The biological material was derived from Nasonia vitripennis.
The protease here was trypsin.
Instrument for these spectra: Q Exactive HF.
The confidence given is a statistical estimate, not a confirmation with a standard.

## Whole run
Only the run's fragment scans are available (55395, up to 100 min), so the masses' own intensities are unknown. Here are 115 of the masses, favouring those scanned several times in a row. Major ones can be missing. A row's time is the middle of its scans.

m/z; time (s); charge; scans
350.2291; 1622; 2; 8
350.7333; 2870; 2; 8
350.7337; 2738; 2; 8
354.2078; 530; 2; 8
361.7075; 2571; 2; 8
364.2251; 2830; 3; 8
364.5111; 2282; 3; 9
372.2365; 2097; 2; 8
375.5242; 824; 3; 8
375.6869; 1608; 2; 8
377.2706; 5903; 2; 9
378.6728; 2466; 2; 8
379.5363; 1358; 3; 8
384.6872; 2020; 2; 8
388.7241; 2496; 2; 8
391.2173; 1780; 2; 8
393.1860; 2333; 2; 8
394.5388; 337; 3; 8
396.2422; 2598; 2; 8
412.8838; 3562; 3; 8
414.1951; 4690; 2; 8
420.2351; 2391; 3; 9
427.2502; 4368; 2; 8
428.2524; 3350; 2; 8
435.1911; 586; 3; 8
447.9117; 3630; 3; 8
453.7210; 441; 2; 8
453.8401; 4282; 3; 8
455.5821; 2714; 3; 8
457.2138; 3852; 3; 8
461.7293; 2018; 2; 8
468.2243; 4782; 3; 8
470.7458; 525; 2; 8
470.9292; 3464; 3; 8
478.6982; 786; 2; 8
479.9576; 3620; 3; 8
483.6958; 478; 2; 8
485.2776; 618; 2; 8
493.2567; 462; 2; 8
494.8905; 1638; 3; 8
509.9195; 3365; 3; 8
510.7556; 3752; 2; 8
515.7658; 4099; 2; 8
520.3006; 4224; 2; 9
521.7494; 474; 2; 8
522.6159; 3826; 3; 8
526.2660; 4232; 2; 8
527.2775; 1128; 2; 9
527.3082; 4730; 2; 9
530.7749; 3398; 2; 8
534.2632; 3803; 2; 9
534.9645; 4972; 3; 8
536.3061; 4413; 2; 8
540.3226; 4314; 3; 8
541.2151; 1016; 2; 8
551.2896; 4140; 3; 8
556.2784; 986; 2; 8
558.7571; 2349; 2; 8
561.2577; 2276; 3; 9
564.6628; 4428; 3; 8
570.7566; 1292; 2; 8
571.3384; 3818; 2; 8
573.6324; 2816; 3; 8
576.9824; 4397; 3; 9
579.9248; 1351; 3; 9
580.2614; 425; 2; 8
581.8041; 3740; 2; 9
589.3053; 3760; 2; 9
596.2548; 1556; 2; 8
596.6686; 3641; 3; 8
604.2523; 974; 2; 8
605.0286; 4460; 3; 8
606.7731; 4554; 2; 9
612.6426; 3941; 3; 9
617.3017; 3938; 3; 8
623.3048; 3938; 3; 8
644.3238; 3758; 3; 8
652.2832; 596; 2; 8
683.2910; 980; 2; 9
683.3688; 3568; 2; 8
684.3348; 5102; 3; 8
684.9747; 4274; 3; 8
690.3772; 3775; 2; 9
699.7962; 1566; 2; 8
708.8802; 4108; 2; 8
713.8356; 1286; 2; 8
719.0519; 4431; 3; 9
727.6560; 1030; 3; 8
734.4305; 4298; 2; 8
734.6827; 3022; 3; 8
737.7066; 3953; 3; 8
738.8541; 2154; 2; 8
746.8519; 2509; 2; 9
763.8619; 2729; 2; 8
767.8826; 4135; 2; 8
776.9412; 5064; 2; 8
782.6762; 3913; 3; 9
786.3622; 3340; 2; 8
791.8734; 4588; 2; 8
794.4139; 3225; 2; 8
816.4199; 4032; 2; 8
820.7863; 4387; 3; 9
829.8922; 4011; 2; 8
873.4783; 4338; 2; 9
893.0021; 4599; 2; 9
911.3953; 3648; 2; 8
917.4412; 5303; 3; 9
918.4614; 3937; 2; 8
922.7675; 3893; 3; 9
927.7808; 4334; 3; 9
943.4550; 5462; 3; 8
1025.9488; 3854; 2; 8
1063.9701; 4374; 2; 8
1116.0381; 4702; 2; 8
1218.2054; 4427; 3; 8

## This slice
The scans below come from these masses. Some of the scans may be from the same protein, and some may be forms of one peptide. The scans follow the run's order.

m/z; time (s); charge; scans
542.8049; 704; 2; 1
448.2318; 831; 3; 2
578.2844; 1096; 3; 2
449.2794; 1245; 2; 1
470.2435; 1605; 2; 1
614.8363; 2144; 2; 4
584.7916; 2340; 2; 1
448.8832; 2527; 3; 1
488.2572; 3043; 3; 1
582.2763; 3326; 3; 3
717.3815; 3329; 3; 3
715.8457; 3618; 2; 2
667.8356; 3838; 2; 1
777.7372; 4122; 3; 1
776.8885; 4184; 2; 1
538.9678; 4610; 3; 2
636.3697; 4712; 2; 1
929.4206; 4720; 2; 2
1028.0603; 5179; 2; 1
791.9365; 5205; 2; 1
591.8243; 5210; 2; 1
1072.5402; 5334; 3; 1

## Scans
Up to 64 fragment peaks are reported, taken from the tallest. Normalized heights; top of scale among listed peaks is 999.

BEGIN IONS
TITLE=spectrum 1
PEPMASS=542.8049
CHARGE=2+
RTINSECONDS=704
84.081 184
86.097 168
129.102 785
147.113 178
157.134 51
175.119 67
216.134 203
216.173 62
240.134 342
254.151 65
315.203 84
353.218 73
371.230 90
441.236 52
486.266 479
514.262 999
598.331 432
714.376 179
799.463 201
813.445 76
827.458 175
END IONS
Assignment: EKIVEPNQK 99%
Assigned peaks:
| m/z | ion |
|---|---|
| 147.113 | y1+ |
| 486.266 | y4+ |
| 714.376 | y6+ |
| 827.458 | y7+ |
| 371.230 | b3+ |
| 129.102 | y1-H2O+ |
| 240.134 | b2-H2O+ |
| 353.218 | b3-H2O+ |
| 84.081 | imm K-NH3 |
| 86.097 | imm L/I |

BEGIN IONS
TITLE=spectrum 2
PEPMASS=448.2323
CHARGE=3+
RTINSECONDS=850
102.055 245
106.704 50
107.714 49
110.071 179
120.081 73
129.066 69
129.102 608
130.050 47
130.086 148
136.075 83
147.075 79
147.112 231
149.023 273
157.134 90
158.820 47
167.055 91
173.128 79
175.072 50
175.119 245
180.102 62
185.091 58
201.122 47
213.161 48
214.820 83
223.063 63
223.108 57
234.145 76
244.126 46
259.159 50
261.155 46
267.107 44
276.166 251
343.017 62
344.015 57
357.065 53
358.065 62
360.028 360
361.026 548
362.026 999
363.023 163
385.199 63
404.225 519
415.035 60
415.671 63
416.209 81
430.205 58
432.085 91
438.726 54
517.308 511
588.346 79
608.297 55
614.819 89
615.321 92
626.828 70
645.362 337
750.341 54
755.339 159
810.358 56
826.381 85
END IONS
Assignment: NNRPSEGALQTR 99%
Assigned peaks:
| m/z | ion |
|---|---|
| 175.119 | y1+ |
| 276.166 | y2+ |
| 404.225 | y3+ |
| 517.308 | y4+ |
| 259.159 | y4++ |
| 588.346 | y5+ |
| 645.362 | y6+ |
| 614.819 | y11++ |
| 385.199 | b3+ |
| 755.339 | b7+ |
| 826.381 | b8+ |
| 102.055 | imm E |
| 615.321 | y11++ 13C |

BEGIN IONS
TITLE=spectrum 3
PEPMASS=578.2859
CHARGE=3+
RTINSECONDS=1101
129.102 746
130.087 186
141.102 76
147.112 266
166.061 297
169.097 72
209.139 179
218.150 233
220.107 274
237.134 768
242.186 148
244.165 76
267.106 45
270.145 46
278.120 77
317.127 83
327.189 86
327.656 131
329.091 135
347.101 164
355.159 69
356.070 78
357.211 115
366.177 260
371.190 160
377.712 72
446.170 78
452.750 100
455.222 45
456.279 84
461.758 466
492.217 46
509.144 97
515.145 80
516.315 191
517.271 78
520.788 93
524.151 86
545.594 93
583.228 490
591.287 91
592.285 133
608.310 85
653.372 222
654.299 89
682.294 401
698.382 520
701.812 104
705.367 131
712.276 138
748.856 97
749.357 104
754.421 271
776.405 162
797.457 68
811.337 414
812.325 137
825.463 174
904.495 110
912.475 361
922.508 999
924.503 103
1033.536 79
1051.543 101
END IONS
Assignment: VHEGC[Carbamidomethyl]VEPATHNALAK 99%
Assigned peaks:
| m/z | ion |
|---|---|
| 147.112 | y1+ |
| 218.150 | y2+ |
| 516.315 | y5+ |
| 653.372 | y6+ |
| 327.189 | y6++ |
| 754.421 | y7+ |
| 377.712 | y7++ |
| 825.463 | y8+ |
| 922.508 | y9+ |
| 461.758 | y9++ |
| 1051.543 | y10+ |
| 748.856 | y14++ |
| 237.134 | b2+ |
| 366.177 | b3+ |
| 583.228 | b5+ |
| 682.294 | b6+ |
| 811.337 | b7+ |
| 701.812 | b13++ |
| 129.102 | y1-H2O+ |
| 130.087 | y1-NH3+ |
| 904.495 | y9-H2O+ |
| 452.750 | y9-H2O++ |
| 1033.536 | y10-H2O+ |
| 517.271 | y10-H2O++ |
| 749.357 | b14-H2O++ |
| 209.139 | a2+ |
| 654.299 | a6+ |
| 141.102 | int. PA-CO |
| 169.097 | int. PA |
| 267.106 | int. HE |
| 270.145 | int. PAT |
| 317.127 | int. GC[Carbamidomethyl]V |
| 329.091 | int. EGC[Carbamidomethyl]-H2O |
| 347.101 | int. EGC[Carbamidomethyl] |
| 446.170 | int. EGC[Carbamidomethyl]V |
| 592.285 | int. PATHNA |
Probable second peptide in the scan: LKDVPTAANPK, 2+, precursor 577.33. Ions: b2+ 242.186, y2+ 244.165, b3+ 357.211, b4+ 456.279, y7+ 698.382, y9+ 912.475

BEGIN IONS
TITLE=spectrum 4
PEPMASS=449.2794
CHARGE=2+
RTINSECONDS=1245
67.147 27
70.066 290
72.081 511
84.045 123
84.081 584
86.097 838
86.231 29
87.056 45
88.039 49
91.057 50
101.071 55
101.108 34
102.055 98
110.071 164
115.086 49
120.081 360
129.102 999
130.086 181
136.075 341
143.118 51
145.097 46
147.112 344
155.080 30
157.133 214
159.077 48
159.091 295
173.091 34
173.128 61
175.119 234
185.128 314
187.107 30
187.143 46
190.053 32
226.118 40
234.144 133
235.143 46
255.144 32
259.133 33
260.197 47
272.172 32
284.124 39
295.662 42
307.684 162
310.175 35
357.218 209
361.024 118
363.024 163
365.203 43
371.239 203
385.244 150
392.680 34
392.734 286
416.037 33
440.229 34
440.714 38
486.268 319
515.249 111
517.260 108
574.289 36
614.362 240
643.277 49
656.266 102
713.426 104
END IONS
Assignment: IAVKDVPR 99%
Assigned peaks:
| m/z | ion |
|---|---|
| 175.119 | y1+ |
| 272.172 | y2+ |
| 371.239 | y3+ |
| 486.268 | y4+ |
| 614.362 | y5+ |
| 307.684 | y5++ |
| 713.426 | y6+ |
| 357.218 | y6++ |
| 392.734 | y7++ |
| 185.128 | b2+ |
| 255.144 | y2-NH3+ |
| 157.133 | a2+ |
| 70.066 | imm P |
| 72.081 | imm V |
| 84.081 | imm K-NH3 |
| 86.097 | imm L/I |
| 88.039 | imm D |
| 101.108 | imm K |

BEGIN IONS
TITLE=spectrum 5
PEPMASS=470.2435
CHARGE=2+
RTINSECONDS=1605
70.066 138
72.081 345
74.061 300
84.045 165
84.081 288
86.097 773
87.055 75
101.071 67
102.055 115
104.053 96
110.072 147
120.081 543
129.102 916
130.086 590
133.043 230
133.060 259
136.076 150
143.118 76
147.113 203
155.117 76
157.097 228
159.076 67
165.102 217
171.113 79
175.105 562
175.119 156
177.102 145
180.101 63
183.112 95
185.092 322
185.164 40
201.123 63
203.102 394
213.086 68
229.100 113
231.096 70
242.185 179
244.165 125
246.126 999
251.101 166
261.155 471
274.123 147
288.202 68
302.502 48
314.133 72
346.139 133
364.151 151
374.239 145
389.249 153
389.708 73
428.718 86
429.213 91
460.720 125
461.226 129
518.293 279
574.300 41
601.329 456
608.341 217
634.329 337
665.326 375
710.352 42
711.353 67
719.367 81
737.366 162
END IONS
Assignment: TTESFIKN 99%
Assigned peaks:
| m/z | ion |
|---|---|
| 133.060 | y1+ |
| 261.155 | y2+ |
| 374.239 | y3+ |
| 608.341 | y5+ |
| 203.102 | b2+ |
| 719.367 | y6-H2O+ |
| 185.092 | b2-H2O+ |
| 314.133 | b3-H2O+ |
| 74.061 | a1+ |
| 175.105 | a2+ |
| 346.139 | int. ESF-H2O |
| 364.151 | int. ESF |
| 84.045 | imm E-H2O |
| 84.081 | imm K-NH3 |
| 86.097 | imm L/I |
| 87.055 | imm N |
| 102.055 | imm E |
| 120.081 | imm F |

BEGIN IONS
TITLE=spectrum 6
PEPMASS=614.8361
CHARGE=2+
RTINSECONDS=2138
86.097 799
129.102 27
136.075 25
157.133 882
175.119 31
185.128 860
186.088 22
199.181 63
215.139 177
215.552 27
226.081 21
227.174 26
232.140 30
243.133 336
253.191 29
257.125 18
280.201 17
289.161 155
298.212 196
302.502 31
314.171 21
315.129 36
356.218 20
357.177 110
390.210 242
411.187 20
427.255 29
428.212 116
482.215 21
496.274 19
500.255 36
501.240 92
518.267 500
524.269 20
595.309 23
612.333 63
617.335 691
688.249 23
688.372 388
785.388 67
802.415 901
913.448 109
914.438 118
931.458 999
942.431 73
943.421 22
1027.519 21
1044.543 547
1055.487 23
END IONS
Assignment: AIIENAVQTGGR 99%
Assigned peaks:
| m/z | ion |
|---|---|
| 175.119 | y1+ |
| 232.140 | y2+ |
| 289.161 | y3+ |
| 390.210 | y4+ |
| 518.267 | y5+ |
| 617.335 | y6+ |
| 688.372 | y7+ |
| 802.415 | y8+ |
| 931.458 | y9+ |
| 1044.543 | y10+ |
| 185.128 | b2+ |
| 298.212 | b3+ |
| 427.255 | b4+ |
| 612.333 | b6+ |
| 500.255 | y5-H2O+ |
| 501.240 | y5-NH3+ |
| 785.388 | y8-NH3+ |
| 913.448 | y9-H2O+ |
| 914.438 | y9-NH3+ |
| 1027.519 | y10-NH3+ |
| 280.201 | b3-H2O+ |
| 524.269 | b5-NH3+ |
| 595.309 | b6-NH3+ |
| 157.133 | a2+ |
| 186.088 | int. NA |
| 199.181 | int. II-CO |
| 215.139 | int. IE-CO |
| 227.174 | int. II |
| 243.133 | int. IE |
| 315.129 | int. ENA |
| 356.218 | int. IIE |
| 357.177 | int. IEN |
| 428.212 | int. IENA |
| 86.097 | imm L/I |

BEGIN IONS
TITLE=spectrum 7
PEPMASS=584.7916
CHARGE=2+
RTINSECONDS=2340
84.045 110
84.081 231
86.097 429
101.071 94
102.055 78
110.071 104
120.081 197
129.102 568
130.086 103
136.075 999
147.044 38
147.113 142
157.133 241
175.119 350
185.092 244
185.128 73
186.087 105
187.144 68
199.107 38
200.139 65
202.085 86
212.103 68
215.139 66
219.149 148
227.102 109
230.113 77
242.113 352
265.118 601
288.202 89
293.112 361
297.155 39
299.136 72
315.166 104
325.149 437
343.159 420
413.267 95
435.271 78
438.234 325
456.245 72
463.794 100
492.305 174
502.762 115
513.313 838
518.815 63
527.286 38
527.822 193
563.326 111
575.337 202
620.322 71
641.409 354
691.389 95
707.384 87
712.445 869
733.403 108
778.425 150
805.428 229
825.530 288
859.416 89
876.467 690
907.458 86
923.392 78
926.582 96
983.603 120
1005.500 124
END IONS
Assignment: YEANQQFLR 99%
Assigned peaks:
| m/z | ion |
|---|---|
| 175.119 | y1+ |
| 288.202 | y2+ |
| 435.271 | y3+ |
| 563.326 | y4+ |
| 691.389 | y5+ |
| 805.428 | y6+ |
| 876.467 | y7+ |
| 1005.500 | y8+ |
| 293.112 | b2+ |
| 265.118 | a2+ |
| 84.045 | imm E-H2O |
| 86.097 | imm L/I |
| 101.071 | imm Q |
| 102.055 | imm E |
| 120.081 | imm F |
| 136.075 | imm Y |

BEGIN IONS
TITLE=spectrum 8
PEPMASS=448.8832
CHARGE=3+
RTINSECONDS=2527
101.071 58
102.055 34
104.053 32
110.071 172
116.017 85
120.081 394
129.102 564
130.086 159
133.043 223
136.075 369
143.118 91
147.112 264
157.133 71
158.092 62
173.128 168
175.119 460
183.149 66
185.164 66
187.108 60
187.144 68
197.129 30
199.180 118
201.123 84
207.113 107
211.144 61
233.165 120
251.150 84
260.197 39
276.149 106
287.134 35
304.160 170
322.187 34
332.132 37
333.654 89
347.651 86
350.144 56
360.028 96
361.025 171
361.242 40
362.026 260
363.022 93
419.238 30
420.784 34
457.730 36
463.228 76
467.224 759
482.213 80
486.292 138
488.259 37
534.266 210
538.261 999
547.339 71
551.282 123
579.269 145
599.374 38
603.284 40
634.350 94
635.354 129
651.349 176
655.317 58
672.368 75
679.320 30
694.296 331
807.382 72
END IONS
Assignment: DPHLAC[Carbamidomethyl]IAYER 99%
Assigned peaks:
| m/z | ion |
|---|---|
| 175.119 | y1+ |
| 304.160 | y2+ |
| 467.224 | y3+ |
| 538.261 | y4+ |
| 651.349 | y5+ |
| 350.144 | b3+ |
| 463.228 | b4+ |
| 534.266 | b5+ |
| 694.296 | b6+ |
| 347.651 | b6++ |
| 807.382 | b7+ |
| 158.092 | y1-NH3+ |
| 287.134 | y2-NH3+ |
| 332.132 | b3-H2O+ |
| 251.150 | int. HL |
| 322.187 | int. HLA |
| 419.238 | int. PHLA |
| 482.213 | int. HLAC[Carbamidomethyl] |
| 579.269 | int. PHLAC[Carbamidomethyl] |
| 102.055 | imm E |
| 110.071 | imm H |
| 133.043 | imm C(cam) |
| 136.075 | imm Y |

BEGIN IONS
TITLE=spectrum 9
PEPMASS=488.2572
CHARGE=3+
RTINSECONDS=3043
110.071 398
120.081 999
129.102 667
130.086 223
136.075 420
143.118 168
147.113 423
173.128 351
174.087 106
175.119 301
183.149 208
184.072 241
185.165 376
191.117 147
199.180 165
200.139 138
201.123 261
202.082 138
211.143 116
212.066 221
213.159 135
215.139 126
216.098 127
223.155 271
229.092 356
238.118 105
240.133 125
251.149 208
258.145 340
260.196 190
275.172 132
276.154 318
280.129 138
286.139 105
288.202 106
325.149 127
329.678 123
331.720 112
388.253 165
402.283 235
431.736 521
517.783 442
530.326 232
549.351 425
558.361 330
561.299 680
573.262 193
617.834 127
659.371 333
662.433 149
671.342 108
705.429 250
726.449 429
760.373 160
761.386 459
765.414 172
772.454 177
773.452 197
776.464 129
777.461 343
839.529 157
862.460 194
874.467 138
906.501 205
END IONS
Assignment: NNLSGAEDLFVRK 90%
Assigned peaks:
| m/z | ion |
|---|---|
| 147.113 | y1+ |
| 402.283 | y3+ |
| 549.351 | y4+ |
| 662.433 | y5+ |
| 331.720 | y5++ |
| 777.461 | y6+ |
| 906.501 | y7+ |
| 517.783 | y9++ |
| 561.299 | y10++ |
| 229.092 | b2+ |
| 129.102 | y1-H2O+ |
| 130.086 | y1-NH3+ |
| 212.066 | b2-NH3+ |
| 325.149 | b3-NH3+ |
| 216.098 | int. SGA |
| 240.133 | int. LSG-H2O |
| 258.145 | int. LSG |
| 120.081 | imm F |
Probable second peptide in the scan: NQKDSIAFAVLQK, 3+, precursor 487.94. Ions: y2+ 275.172, y3+ 388.253, y5+ 558.361, b5+ 573.262, y6+ 705.429, y7+ 776.464

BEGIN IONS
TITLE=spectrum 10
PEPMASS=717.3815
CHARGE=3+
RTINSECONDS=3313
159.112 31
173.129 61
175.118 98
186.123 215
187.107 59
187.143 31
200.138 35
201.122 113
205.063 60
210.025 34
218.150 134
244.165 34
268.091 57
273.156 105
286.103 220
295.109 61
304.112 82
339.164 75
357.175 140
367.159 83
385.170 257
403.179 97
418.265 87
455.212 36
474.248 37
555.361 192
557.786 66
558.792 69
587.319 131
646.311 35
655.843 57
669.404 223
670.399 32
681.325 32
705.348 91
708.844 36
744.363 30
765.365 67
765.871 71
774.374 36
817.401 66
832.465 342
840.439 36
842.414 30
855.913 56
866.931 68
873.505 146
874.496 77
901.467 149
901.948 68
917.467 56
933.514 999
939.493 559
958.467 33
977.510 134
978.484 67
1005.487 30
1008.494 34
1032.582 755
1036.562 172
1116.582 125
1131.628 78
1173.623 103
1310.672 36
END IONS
Assignment: SGKPDELLHHYGIDAVSIAK 90%
Assigned peaks:
| m/z | ion |
|---|---|
| 218.150 | y2+ |
| 418.265 | y4+ |
| 873.505 | y9+ |
| 1036.562 | y10+ |
| 1173.623 | y11+ |
| 587.319 | y11++ |
| 1310.672 | y12+ |
| 655.843 | y12++ |
| 939.493 | y17++ |
| 273.156 | b3+ |
| 840.439 | b8+ |
| 977.510 | b9+ |
| 557.786 | b10++ |
| 817.401 | b15++ |
| 866.931 | b16++ |
| 200.138 | y2-H2O+ |
| 201.122 | y2-NH3+ |
| 901.948 | b17-NH3++ |
| 958.467 | b18-NH3++ |
| 357.175 | int. GIDA |
| 455.212 | int. PDEL |

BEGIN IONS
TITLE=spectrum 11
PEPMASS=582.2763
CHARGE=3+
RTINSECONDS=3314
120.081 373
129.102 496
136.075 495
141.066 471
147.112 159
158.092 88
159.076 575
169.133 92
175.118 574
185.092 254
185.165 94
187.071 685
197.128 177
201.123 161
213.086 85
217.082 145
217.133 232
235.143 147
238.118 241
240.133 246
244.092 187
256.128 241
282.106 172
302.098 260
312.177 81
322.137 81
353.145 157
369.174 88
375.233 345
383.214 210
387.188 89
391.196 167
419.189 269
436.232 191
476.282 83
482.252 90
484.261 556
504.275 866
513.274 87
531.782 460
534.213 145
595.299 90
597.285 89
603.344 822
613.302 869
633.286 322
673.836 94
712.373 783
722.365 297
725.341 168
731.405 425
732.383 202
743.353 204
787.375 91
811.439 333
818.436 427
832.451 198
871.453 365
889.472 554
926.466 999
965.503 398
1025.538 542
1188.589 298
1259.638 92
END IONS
Assignment: ADDPSAYVDVVETAHR 99%
Assigned peaks:
| m/z | ion |
|---|---|
| 175.118 | y1+ |
| 312.177 | y2+ |
| 383.214 | y3+ |
| 484.261 | y4+ |
| 613.302 | y5+ |
| 712.373 | y6+ |
| 811.439 | y7+ |
| 926.466 | y8+ |
| 1025.538 | y9+ |
| 513.274 | y9++ |
| 1188.589 | y10+ |
| 1259.638 | y11+ |
| 673.836 | y12++ |
| 722.365 | y13++ |
| 187.071 | b2+ |
| 302.098 | b3+ |
| 158.092 | y1-NH3+ |
| 595.299 | y5-H2O+ |
| 159.076 | a2+ |
| 185.092 | int. PS |
| 213.086 | int. DP |
| 238.118 | int. PSA-H2O |
| 256.128 | int. PSA |
| 322.137 | int. SAY |
| 419.189 | int. PSAY |
| 633.286 | int. PSAYVD |
| 136.075 | imm Y |
Probable second peptide in the scan: EKELDQLGTQVESLR, 3+, precursor 582.31. Ions: y3+ 375.233, b3+ 387.188, y4+ 504.275, y5+ 603.344, y6+ 731.405, b6+ 743.353, y7+ 832.451, y8+ 889.472

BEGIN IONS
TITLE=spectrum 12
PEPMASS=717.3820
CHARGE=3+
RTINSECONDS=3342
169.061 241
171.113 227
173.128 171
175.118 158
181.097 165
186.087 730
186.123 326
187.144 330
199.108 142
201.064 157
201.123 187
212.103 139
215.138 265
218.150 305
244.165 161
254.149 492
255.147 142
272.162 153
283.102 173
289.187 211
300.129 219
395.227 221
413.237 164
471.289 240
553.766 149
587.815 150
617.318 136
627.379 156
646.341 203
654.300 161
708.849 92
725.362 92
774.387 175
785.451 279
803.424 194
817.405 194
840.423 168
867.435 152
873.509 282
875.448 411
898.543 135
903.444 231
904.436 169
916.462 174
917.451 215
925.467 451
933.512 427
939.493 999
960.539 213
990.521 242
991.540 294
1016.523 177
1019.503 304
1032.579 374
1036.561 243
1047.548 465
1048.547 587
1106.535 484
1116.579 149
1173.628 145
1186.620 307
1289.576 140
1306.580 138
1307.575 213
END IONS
Same precursor as scan 10 and at about the same time. The peaks in common include scan 10's b15++, y2+, y9+, y10+, y11+ and y17++.
Assignment: SGKPDELLHHYGIDAVSIAK 90%
Assigned peaks:
| m/z | ion |
|---|---|
| 218.150 | y2+ |
| 873.509 | y9+ |
| 1036.561 | y10+ |
| 1173.628 | y11+ |
| 939.493 | y17++ |
| 817.405 | b15++ |
| 201.123 | y2-NH3+ |
| 255.147 | b3-H2O+ |

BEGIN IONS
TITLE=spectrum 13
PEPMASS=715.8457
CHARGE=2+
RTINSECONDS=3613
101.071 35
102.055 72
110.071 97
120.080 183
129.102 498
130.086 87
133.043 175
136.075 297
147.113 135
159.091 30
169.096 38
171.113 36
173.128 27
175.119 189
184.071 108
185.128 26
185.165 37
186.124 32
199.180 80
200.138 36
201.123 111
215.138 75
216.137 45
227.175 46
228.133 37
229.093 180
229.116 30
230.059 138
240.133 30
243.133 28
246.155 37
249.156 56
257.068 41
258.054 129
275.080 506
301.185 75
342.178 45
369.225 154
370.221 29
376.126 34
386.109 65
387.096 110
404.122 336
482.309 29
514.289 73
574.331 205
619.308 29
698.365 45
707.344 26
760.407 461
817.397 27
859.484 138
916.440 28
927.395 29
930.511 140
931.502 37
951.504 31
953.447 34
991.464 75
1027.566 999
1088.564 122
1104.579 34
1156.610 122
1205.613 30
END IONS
Assignment: C[Carbamidomethyl]NEPAVWSQLAR 99%
Assigned peaks:
| m/z | ion |
|---|---|
| 175.119 | y1+ |
| 246.155 | y2+ |
| 574.331 | y5+ |
| 760.407 | y6+ |
| 859.484 | y7+ |
| 930.511 | y8+ |
| 1027.566 | y9+ |
| 514.289 | y9++ |
| 1156.610 | y10+ |
| 275.080 | b2+ |
| 404.122 | b3+ |
| 257.068 | b2-H2O+ |
| 258.054 | b2-NH3+ |
| 386.109 | b3-H2O+ |
| 387.096 | b3-NH3+ |
| 133.043 | a1+ |
| 376.126 | a3+ |
| 169.096 | int. PA |
| 171.113 | int. AV |
| 185.128 | int. LA |
| 101.071 | imm Q |
| 102.055 | imm E |
| 159.091 | imm W |

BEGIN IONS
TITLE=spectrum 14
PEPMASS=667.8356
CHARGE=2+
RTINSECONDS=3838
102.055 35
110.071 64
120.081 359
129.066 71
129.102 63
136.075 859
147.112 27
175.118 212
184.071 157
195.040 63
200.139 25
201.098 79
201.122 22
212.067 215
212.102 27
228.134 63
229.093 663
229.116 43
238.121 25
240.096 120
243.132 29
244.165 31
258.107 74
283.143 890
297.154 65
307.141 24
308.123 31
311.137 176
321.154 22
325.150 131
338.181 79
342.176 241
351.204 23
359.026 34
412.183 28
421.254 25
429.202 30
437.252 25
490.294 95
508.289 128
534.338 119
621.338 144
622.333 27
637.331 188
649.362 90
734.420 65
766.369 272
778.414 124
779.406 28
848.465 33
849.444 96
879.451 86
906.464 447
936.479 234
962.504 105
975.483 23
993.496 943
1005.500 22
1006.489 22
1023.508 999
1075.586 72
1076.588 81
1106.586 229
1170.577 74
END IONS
Compared with scan 9, the neutral mass is about 128.09 Da lighter. Recurring here: that scan's b2+. Shifted by that mass: that scan's y4+ to 421.254 (y3+ here), y5+ to 534.338 (y4+ here), y6+ to 649.362 (y5+ here), y7+ to 778.414 (y6+ here).
Assignment: NNLSGAEDLFVR 99%
Assigned peaks:
| m/z | ion |
|---|---|
| 175.118 | y1+ |
| 421.254 | y3+ |
| 534.338 | y4+ |
| 649.362 | y5+ |
| 778.414 | y6+ |
| 849.444 | y7+ |
| 906.464 | y8+ |
| 993.496 | y9+ |
| 1106.586 | y10+ |
| 229.093 | b2+ |
| 342.176 | b3+ |
| 975.483 | y9-H2O+ |
| 212.067 | b2-NH3+ |
| 325.150 | b3-NH3+ |
| 412.183 | b4-NH3+ |
| 201.098 | a2+ |
| 129.066 | int. GA |
| 200.139 | int. NL-CO |
| 201.122 | int. LS |
| 228.134 | int. NL |
| 229.116 | int. DL |
| 240.096 | int. GAE-H2O |
| 258.107 | int. GAE |
| 102.055 | imm E |
| 120.081 | imm F |

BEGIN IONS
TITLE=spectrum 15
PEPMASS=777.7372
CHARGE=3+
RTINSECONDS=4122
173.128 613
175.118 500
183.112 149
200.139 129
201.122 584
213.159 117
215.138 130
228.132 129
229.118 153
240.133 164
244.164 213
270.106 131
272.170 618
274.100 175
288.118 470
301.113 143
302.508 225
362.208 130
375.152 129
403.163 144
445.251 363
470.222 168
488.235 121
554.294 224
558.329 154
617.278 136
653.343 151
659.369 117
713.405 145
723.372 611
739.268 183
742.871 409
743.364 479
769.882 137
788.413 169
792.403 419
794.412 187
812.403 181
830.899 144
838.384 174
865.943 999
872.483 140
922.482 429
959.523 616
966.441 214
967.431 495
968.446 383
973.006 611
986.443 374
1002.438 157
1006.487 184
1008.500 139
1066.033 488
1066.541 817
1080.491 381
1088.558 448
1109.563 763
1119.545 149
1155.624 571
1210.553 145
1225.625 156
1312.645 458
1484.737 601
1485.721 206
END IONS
Assignment: ISGETIFVTASHESSGGIIGVNR 99%
Assigned peaks:
| m/z | ion |
|---|---|
| 175.118 | y1+ |
| 445.251 | y4+ |
| 558.329 | y5+ |
| 872.483 | y9+ |
| 959.523 | y10+ |
| 1088.558 | y11+ |
| 1225.625 | y12+ |
| 1312.645 | y13+ |
| 1484.737 | y15+ |
| 742.871 | y15++ |
| 792.403 | y16++ |
| 865.943 | y17++ |
| 922.482 | y18++ |
| 973.006 | y19++ |
| 1066.033 | y21++ |
| 1109.563 | y22++ |
| 201.122 | b2+ |
| 488.235 | b5+ |
| 830.899 | b17++ |
| 183.112 | b2-H2O+ |
| 240.133 | b3-H2O+ |
| 470.222 | b5-H2O+ |
| 173.128 | a2+ |
| 215.138 | int. TI |
| 228.132 | int. GGI |
| 270.106 | int. GET-H2O |
| 274.100 | int. SGE |
| 288.118 | int. GET |
| 362.208 | int. TIF |
| 375.152 | int. SGET |
| 1066.541 | y21++ 13C |

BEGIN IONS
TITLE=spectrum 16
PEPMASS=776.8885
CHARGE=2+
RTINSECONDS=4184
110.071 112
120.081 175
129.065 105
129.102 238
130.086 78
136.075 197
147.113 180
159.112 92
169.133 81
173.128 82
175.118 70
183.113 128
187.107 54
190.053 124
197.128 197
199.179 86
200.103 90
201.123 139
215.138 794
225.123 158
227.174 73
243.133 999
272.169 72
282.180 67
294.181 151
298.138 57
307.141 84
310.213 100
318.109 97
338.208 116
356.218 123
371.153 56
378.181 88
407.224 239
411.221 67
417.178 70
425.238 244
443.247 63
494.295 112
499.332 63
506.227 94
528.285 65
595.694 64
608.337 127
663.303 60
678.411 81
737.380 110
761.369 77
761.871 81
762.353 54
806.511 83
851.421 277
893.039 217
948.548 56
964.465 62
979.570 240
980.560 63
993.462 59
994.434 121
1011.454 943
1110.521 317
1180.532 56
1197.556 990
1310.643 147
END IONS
Assignment: ELISVC[Carbamidomethyl]NENSLFK 99%
Assigned peaks:
| m/z | ion |
|---|---|
| 147.113 | y1+ |
| 294.181 | y2+ |
| 494.295 | y4+ |
| 608.337 | y5+ |
| 737.380 | y6+ |
| 851.421 | y7+ |
| 1011.454 | y8+ |
| 506.227 | y8++ |
| 1110.521 | y9+ |
| 1197.556 | y10+ |
| 1310.643 | y11+ |
| 243.133 | b2+ |
| 356.218 | b3+ |
| 443.247 | b4+ |
| 129.102 | y1-H2O+ |
| 130.086 | y1-NH3+ |
| 994.434 | y8-NH3+ |
| 1180.532 | y10-NH3+ |
| 225.123 | b2-H2O+ |
| 338.208 | b3-H2O+ |
| 425.238 | b4-H2O+ |
| 215.138 | a2+ |
| 159.112 | int. SV-CO |
| 173.128 | int. IS-CO |
| 183.113 | int. IS-H2O |
| 187.107 | int. SV |
| 199.179 | int. LI-CO |
| 201.123 | int. IS |
| 227.174 | int. LI |
| 120.081 | imm F |

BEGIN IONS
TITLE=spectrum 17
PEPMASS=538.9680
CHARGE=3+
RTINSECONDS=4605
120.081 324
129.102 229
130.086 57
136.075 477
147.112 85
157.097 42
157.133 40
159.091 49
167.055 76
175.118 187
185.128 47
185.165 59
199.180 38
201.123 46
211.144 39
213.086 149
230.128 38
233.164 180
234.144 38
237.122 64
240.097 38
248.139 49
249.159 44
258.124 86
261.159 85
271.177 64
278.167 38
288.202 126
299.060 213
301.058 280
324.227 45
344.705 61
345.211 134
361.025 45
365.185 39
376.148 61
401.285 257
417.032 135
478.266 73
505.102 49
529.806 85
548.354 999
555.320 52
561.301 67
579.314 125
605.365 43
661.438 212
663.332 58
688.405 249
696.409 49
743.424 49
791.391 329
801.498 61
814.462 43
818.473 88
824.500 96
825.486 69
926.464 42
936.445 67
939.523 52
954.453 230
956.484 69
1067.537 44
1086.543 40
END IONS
Assignment: KVSYTPDYIFLLR 99%
Assigned peaks:
| m/z | ion |
|---|---|
| 175.118 | y1+ |
| 288.202 | y2+ |
| 401.285 | y3+ |
| 548.354 | y4+ |
| 661.438 | y5+ |
| 824.500 | y6+ |
| 939.523 | y7+ |
| 478.266 | b4+ |
| 579.314 | b5+ |
| 791.391 | b7+ |
| 954.453 | b8+ |
| 1067.537 | b9+ |
| 271.177 | y2-NH3+ |
| 211.144 | b2-NH3+ |
| 561.301 | b5-H2O+ |
| 936.445 | b8-H2O+ |
| 926.464 | a8+ |
| 213.086 | int. PD |
| 233.164 | int. IF-CO |
| 261.159 | int. IF |
| 376.148 | int. PDY |
| 120.081 | imm F |
| 136.075 | imm Y |

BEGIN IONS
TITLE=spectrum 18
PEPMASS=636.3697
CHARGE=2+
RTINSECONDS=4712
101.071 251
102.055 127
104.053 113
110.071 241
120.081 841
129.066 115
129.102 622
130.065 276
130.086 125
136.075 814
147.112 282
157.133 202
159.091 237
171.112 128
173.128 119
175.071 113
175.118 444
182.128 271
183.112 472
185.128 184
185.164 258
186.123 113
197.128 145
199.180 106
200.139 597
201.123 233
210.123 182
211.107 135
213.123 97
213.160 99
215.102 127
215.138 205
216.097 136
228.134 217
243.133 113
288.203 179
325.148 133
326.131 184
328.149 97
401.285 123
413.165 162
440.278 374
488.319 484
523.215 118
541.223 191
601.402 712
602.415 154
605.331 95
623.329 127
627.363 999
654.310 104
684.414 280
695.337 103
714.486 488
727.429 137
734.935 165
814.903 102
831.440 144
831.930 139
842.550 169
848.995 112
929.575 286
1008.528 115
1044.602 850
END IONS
Assignment: QVDSQILSILR 99%
Assigned peaks:
| m/z | ion |
|---|---|
| 175.118 | y1+ |
| 288.203 | y2+ |
| 401.285 | y3+ |
| 488.319 | y4+ |
| 601.402 | y5+ |
| 714.486 | y6+ |
| 842.550 | y7+ |
| 929.575 | y8+ |
| 1044.602 | y9+ |
| 228.134 | b2+ |
| 210.123 | b2-H2O+ |
| 211.107 | b2-NH3+ |
| 325.148 | b3-H2O+ |
| 326.131 | b3-NH3+ |
| 413.165 | b4-NH3+ |
| 541.223 | b5-NH3+ |
| 654.310 | b6-NH3+ |
| 101.071 | a1+ |
| 200.139 | a2+ |
| 627.363 | p-H2O++ |
| 173.128 | int. LS-CO |
| 183.112 | int. LS-H2O |
| 201.123 | int. LS |
| 215.102 | int. VD |
| 216.097 | int. SQ |

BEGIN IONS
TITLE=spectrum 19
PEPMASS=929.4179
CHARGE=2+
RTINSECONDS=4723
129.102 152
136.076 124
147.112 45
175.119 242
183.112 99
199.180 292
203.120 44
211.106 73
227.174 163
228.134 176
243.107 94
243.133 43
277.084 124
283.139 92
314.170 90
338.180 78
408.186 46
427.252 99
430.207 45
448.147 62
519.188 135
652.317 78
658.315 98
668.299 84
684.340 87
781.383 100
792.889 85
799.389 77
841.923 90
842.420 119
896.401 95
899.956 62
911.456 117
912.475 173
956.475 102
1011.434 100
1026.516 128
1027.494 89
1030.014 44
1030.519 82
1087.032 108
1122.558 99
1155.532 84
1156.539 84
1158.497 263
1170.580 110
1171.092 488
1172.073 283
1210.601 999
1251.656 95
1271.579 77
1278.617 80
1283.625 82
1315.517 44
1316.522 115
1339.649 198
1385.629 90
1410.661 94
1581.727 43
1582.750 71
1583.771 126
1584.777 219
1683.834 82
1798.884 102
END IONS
Assignment: M[Oxidation]EGNAEPSNLFC[Carbamidomethyl]FAVR 99%
Assigned peaks:
| m/z | ion |
|---|---|
| 175.119 | y1+ |
| 652.317 | y5+ |
| 799.389 | y6+ |
| 912.475 | y7+ |
| 1026.516 | y8+ |
| 1210.601 | y10+ |
| 1339.649 | y11+ |
| 1581.727 | y14+ |
| 277.084 | b2+ |
| 448.147 | b4+ |
| 519.188 | b5+ |
| 243.107 | int. GNA |

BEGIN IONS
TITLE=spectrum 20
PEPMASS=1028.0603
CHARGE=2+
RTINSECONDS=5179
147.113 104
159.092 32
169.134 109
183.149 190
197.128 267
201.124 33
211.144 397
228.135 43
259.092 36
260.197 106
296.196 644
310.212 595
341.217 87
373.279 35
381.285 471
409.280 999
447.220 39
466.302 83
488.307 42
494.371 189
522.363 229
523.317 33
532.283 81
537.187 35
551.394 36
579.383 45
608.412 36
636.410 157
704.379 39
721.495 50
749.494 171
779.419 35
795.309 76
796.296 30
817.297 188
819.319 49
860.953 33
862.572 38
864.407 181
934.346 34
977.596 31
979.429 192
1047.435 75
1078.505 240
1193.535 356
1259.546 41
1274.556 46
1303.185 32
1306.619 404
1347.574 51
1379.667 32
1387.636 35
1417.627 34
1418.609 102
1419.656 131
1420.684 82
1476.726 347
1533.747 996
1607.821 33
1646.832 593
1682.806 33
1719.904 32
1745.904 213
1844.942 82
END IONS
Assignment: LPVVIGGLLDVDC[Carbamidomethyl]SEDIIK 99%
Assigned peaks:
| m/z | ion |
|---|---|
| 147.113 | y1+ |
| 260.197 | y2+ |
| 373.279 | y3+ |
| 488.307 | y4+ |
| 704.379 | y6+ |
| 864.407 | y7+ |
| 979.429 | y8+ |
| 1078.505 | y9+ |
| 1193.535 | y10+ |
| 1306.619 | y11+ |
| 1476.726 | y13+ |
| 1533.747 | y14+ |
| 1646.832 | y15+ |
| 1745.904 | y16+ |
| 1844.942 | y17+ |
| 211.144 | b2+ |
| 310.212 | b3+ |
| 409.280 | b4+ |
| 522.363 | b5+ |
| 579.383 | b6+ |
| 636.410 | b7+ |
| 749.494 | b8+ |
| 862.572 | b9+ |
| 977.596 | b10+ |
| 1682.806 | b16+ |
| 183.149 | a2+ |
| 381.285 | a4+ |
| 494.371 | a5+ |
| 551.394 | a6+ |
| 608.412 | a7+ |
| 721.495 | a8+ |
| 169.134 | int. PV-CO |
| 197.128 | int. PV |
| 228.135 | int. IGG |
| 296.196 | int. PVV |
| 341.217 | int. IGGL |
| 466.302 | int. PVVIG |

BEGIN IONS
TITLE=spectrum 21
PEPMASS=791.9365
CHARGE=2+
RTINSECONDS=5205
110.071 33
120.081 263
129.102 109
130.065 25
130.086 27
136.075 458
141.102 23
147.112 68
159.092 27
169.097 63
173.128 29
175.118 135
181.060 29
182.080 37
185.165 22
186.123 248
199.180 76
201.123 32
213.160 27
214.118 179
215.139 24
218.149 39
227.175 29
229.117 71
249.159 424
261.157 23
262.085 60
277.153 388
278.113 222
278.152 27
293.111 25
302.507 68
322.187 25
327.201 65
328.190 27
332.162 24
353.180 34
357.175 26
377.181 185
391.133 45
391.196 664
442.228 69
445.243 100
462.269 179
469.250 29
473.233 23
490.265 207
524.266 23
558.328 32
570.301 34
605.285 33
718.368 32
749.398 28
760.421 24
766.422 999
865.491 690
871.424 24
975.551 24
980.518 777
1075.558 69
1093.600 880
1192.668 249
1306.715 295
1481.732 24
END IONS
Assignment: IYNVLDVPVTFFR 99%
Assigned peaks:
| m/z | ion |
|---|---|
| 175.118 | y1+ |
| 322.187 | y2+ |
| 469.250 | y3+ |
| 570.301 | y4+ |
| 766.422 | y6+ |
| 865.491 | y7+ |
| 980.518 | y8+ |
| 1093.600 | y9+ |
| 1192.668 | y10+ |
| 1306.715 | y11+ |
| 277.153 | b2+ |
| 391.196 | b3+ |
| 490.265 | b4+ |
| 718.368 | b6+ |
| 749.398 | y6-NH3+ |
| 473.233 | b4-NH3+ |
| 249.159 | a2+ |
| 462.269 | a4+ |
| 173.128 | int. VT-CO |
| 185.165 | int. VL-CO |
| 186.123 | int. NV-CO |
| 201.123 | int. VT |
| 213.160 | int. VL |
| 214.118 | int. NV |
| 229.117 | int. LD |
| 278.113 | int. YN |
| 327.201 | int. NVL |
| 377.181 | int. YNV |
| 442.228 | int. NVLD |
| 445.243 | int. PVTF |
| 120.081 | imm F |
| 136.075 | imm Y |

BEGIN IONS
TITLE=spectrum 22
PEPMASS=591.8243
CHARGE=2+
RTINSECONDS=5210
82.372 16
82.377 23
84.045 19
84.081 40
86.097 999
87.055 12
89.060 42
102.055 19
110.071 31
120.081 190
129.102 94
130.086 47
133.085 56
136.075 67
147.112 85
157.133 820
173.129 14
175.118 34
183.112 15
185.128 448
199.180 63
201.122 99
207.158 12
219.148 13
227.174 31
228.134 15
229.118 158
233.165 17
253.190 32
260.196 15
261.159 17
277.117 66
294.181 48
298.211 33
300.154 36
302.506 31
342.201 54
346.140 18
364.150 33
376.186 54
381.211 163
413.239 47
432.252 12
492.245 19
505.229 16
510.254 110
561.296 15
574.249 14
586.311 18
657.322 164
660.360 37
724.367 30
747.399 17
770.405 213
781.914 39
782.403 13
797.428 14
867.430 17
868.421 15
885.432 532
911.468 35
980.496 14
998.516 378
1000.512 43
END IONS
Assignment: ALIDLFESFK 99%
Assigned peaks:
| m/z | ion |
|---|---|
| 147.112 | y1+ |
| 294.181 | y2+ |
| 381.211 | y3+ |
| 510.254 | y4+ |
| 657.322 | y5+ |
| 770.405 | y6+ |
| 885.432 | y7+ |
| 998.516 | y8+ |
| 185.128 | b2+ |
| 298.211 | b3+ |
| 413.239 | b4+ |
| 129.102 | y1-H2O+ |
| 130.086 | y1-NH3+ |
| 492.245 | y4-H2O+ |
| 867.430 | y7-H2O+ |
| 157.133 | a2+ |
| 199.180 | int. LI-CO |
| 201.122 | int. ID-CO |
| 227.174 | int. LI |
| 229.118 | int. ID |
| 233.165 | int. LF-CO |
| 261.159 | int. LF |
| 277.117 | int. FE |
| 342.201 | int. LID |
| 346.140 | int. FES-H2O |
| 364.150 | int. FES |
| 376.186 | int. DLF |
| 505.229 | int. DLFE |
| 84.045 | imm E-H2O |
| 84.081 | imm K-NH3 |
| 86.097 | imm L/I |
| 102.055 | imm E |
| 120.081 | imm F |

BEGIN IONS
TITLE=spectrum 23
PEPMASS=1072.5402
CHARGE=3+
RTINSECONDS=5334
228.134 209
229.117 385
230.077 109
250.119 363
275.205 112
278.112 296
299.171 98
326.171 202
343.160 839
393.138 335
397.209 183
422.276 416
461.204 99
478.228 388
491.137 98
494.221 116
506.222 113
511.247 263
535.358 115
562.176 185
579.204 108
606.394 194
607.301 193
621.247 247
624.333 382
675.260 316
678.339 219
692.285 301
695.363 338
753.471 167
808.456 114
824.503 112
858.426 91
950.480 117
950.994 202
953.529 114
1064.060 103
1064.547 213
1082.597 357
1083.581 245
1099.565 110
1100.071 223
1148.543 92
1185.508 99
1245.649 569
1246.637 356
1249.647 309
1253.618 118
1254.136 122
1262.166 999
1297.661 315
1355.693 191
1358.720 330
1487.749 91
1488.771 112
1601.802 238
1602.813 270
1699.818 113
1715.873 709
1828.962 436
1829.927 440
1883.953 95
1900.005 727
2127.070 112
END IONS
Assignment: LDNYDAPDIANIAINNELYEEAFAIFKK via the M+1 peak 98%
Assigned peaks:
| m/z | ion |
|---|---|
| 275.205 | y2+ |
| 422.276 | y3+ |
| 535.358 | y4+ |
| 606.394 | y5+ |
| 753.471 | y6+ |
| 824.503 | y7+ |
| 953.529 | y8+ |
| 1082.597 | y9+ |
| 1245.649 | y10+ |
| 1358.720 | y11+ |
| 1487.749 | y12+ |
| 1601.802 | y13+ |
| 1715.873 | y14+ |
| 858.426 | y14++ |
| 1828.962 | y15+ |
| 1900.005 | y16+ |
| 950.480 | y16++ |
| 2127.070 | y18+ |
| 1064.060 | y18++ |
| 1099.565 | y19++ |
| 1262.166 | y22++ |
| 1297.661 | y23++ |
| 229.117 | b2+ |
| 343.160 | b3+ |
| 506.222 | b4+ |
| 621.247 | b5+ |
| 692.285 | b6+ |
| 1253.618 | y22-NH3++ |
| 675.260 | b6-NH3+ |
| 1185.508 | b11-NH3+ |
| 478.228 | a4+ |
| 228.134 | int. NI |
| 230.077 | int. DN |
| 250.119 | int. NY-CO |
| 278.112 | int. NY |
| 299.171 | int. IAN |
| 326.171 | int. PDI |
| 393.138 | int. DNY |
| 397.209 | int. APDI |
| 511.247 | int. PDIAN |
| 624.333 | int. PDIANI |
| 1100.071 | y19++ 13C |
| 1602.813 | y13+ 13C |

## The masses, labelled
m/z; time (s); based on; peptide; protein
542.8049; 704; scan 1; EKIVEPNQK; NADH dehydrogenase [ubiquinone] 1 beta subcomplex subunit 10 (A0A7M6UDI7)
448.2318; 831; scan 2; NNRPSEGALQTR; Clathrin heavy chain (A0A7M7LK07)
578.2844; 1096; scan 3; VHEGC[Carbamidomethyl]VEPATHNALAK; Clathrin heavy chain (A0A7M7LK07)
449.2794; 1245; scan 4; IAVKDVPR; transketolase (A0A7M7G1J0)
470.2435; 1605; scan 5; TTESFIKN; transketolase (A0A7M7G1J0)
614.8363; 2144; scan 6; AIIENAVQTGGR; transketolase (A0A7M7G1J0)
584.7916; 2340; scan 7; YEANQQFLR; NADH dehydrogenase [ubiquinone] 1 beta subcomplex subunit 10 (A0A7M6UDI7)
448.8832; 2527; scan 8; DPHLAC[Carbamidomethyl]IAYER; Clathrin heavy chain (A0A7M7LK07)
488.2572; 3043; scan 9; NNLSGAEDLFVRK; Clathrin heavy chain (A0A7M7LK07)
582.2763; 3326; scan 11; ADDPSAYVDVVETAHR; Clathrin heavy chain (A0A7M7LK07)
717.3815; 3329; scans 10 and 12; SGKPDELLHHYGIDAVSIAK; transketolase (A0A7M7G1J0)
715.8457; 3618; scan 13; C[Carbamidomethyl]NEPAVWSQLAR; Clathrin heavy chain (A0A7M7LK07)
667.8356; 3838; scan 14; NNLSGAEDLFVR; Clathrin heavy chain (A0A7M7LK07)
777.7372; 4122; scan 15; ISGETIFVTASHESSGGIIGVNR; Clathrin heavy chain (A0A7M7LK07)
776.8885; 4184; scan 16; ELISVC[Carbamidomethyl]NENSLFK; Clathrin heavy chain (A0A7M7LK07)
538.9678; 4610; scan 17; KVSYTPDYIFLLR; Clathrin heavy chain (A0A7M7LK07)
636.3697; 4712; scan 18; QVDSQILSILR; NADH dehydrogenase [ubiquinone] 1 beta subcomplex subunit 10 (A0A7M6UDI7)
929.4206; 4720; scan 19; M[Oxidation]EGNAEPSNLFC[Carbamidomethyl]FAVR; Clathrin heavy chain (A0A7M7LK07)
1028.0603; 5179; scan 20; LPVVIGGLLDVDC[Carbamidomethyl]SEDIIK; Clathrin heavy chain (A0A7M7LK07)
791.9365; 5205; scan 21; IYNVLDVPVTFFR; NADH dehydrogenase [ubiquinone] 1 beta subcomplex subunit 10 (A0A7M6UDI7)
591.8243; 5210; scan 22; ALIDLFESFK; Clathrin heavy chain (A0A7M7LK07)
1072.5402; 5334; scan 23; LDNYDAPDIANIAINNELYEEAFAIFKK via the M+1 peak; Clathrin heavy chain (A0A7M7LK07)

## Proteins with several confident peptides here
- Scans 1, 7, 18 and 21: 4 peptides of NADH dehydrogenase [ubiquinone] 1 beta subcomplex subunit 10 (100115781, A0A7M6UDI7). These scans cover residues 17-38, 65-73 and 76-86 of its 167 residues.
- Scans 2, 3, 8, 9, 11, 13, 14, 15, 16, 17, 19, 20, 22 and 23: 14 peptides of Clathrin heavy chain (100114717, A0A7M7LK07). These scans cover residues 206-221, 298-320, 355-367, 507-519, 572-583, 697-706, 812-830, 866-881, 913-923, 929-941, 1047-1074, 1102-1113 and 1131-1146 of its 1680 residues.
- Scans 4, 5, 6, 10 and 12: 4 peptides of transketolase (100115215, A0A7M7G1J0). These scans cover residues 549-560 and 592-627 of its 627 residues.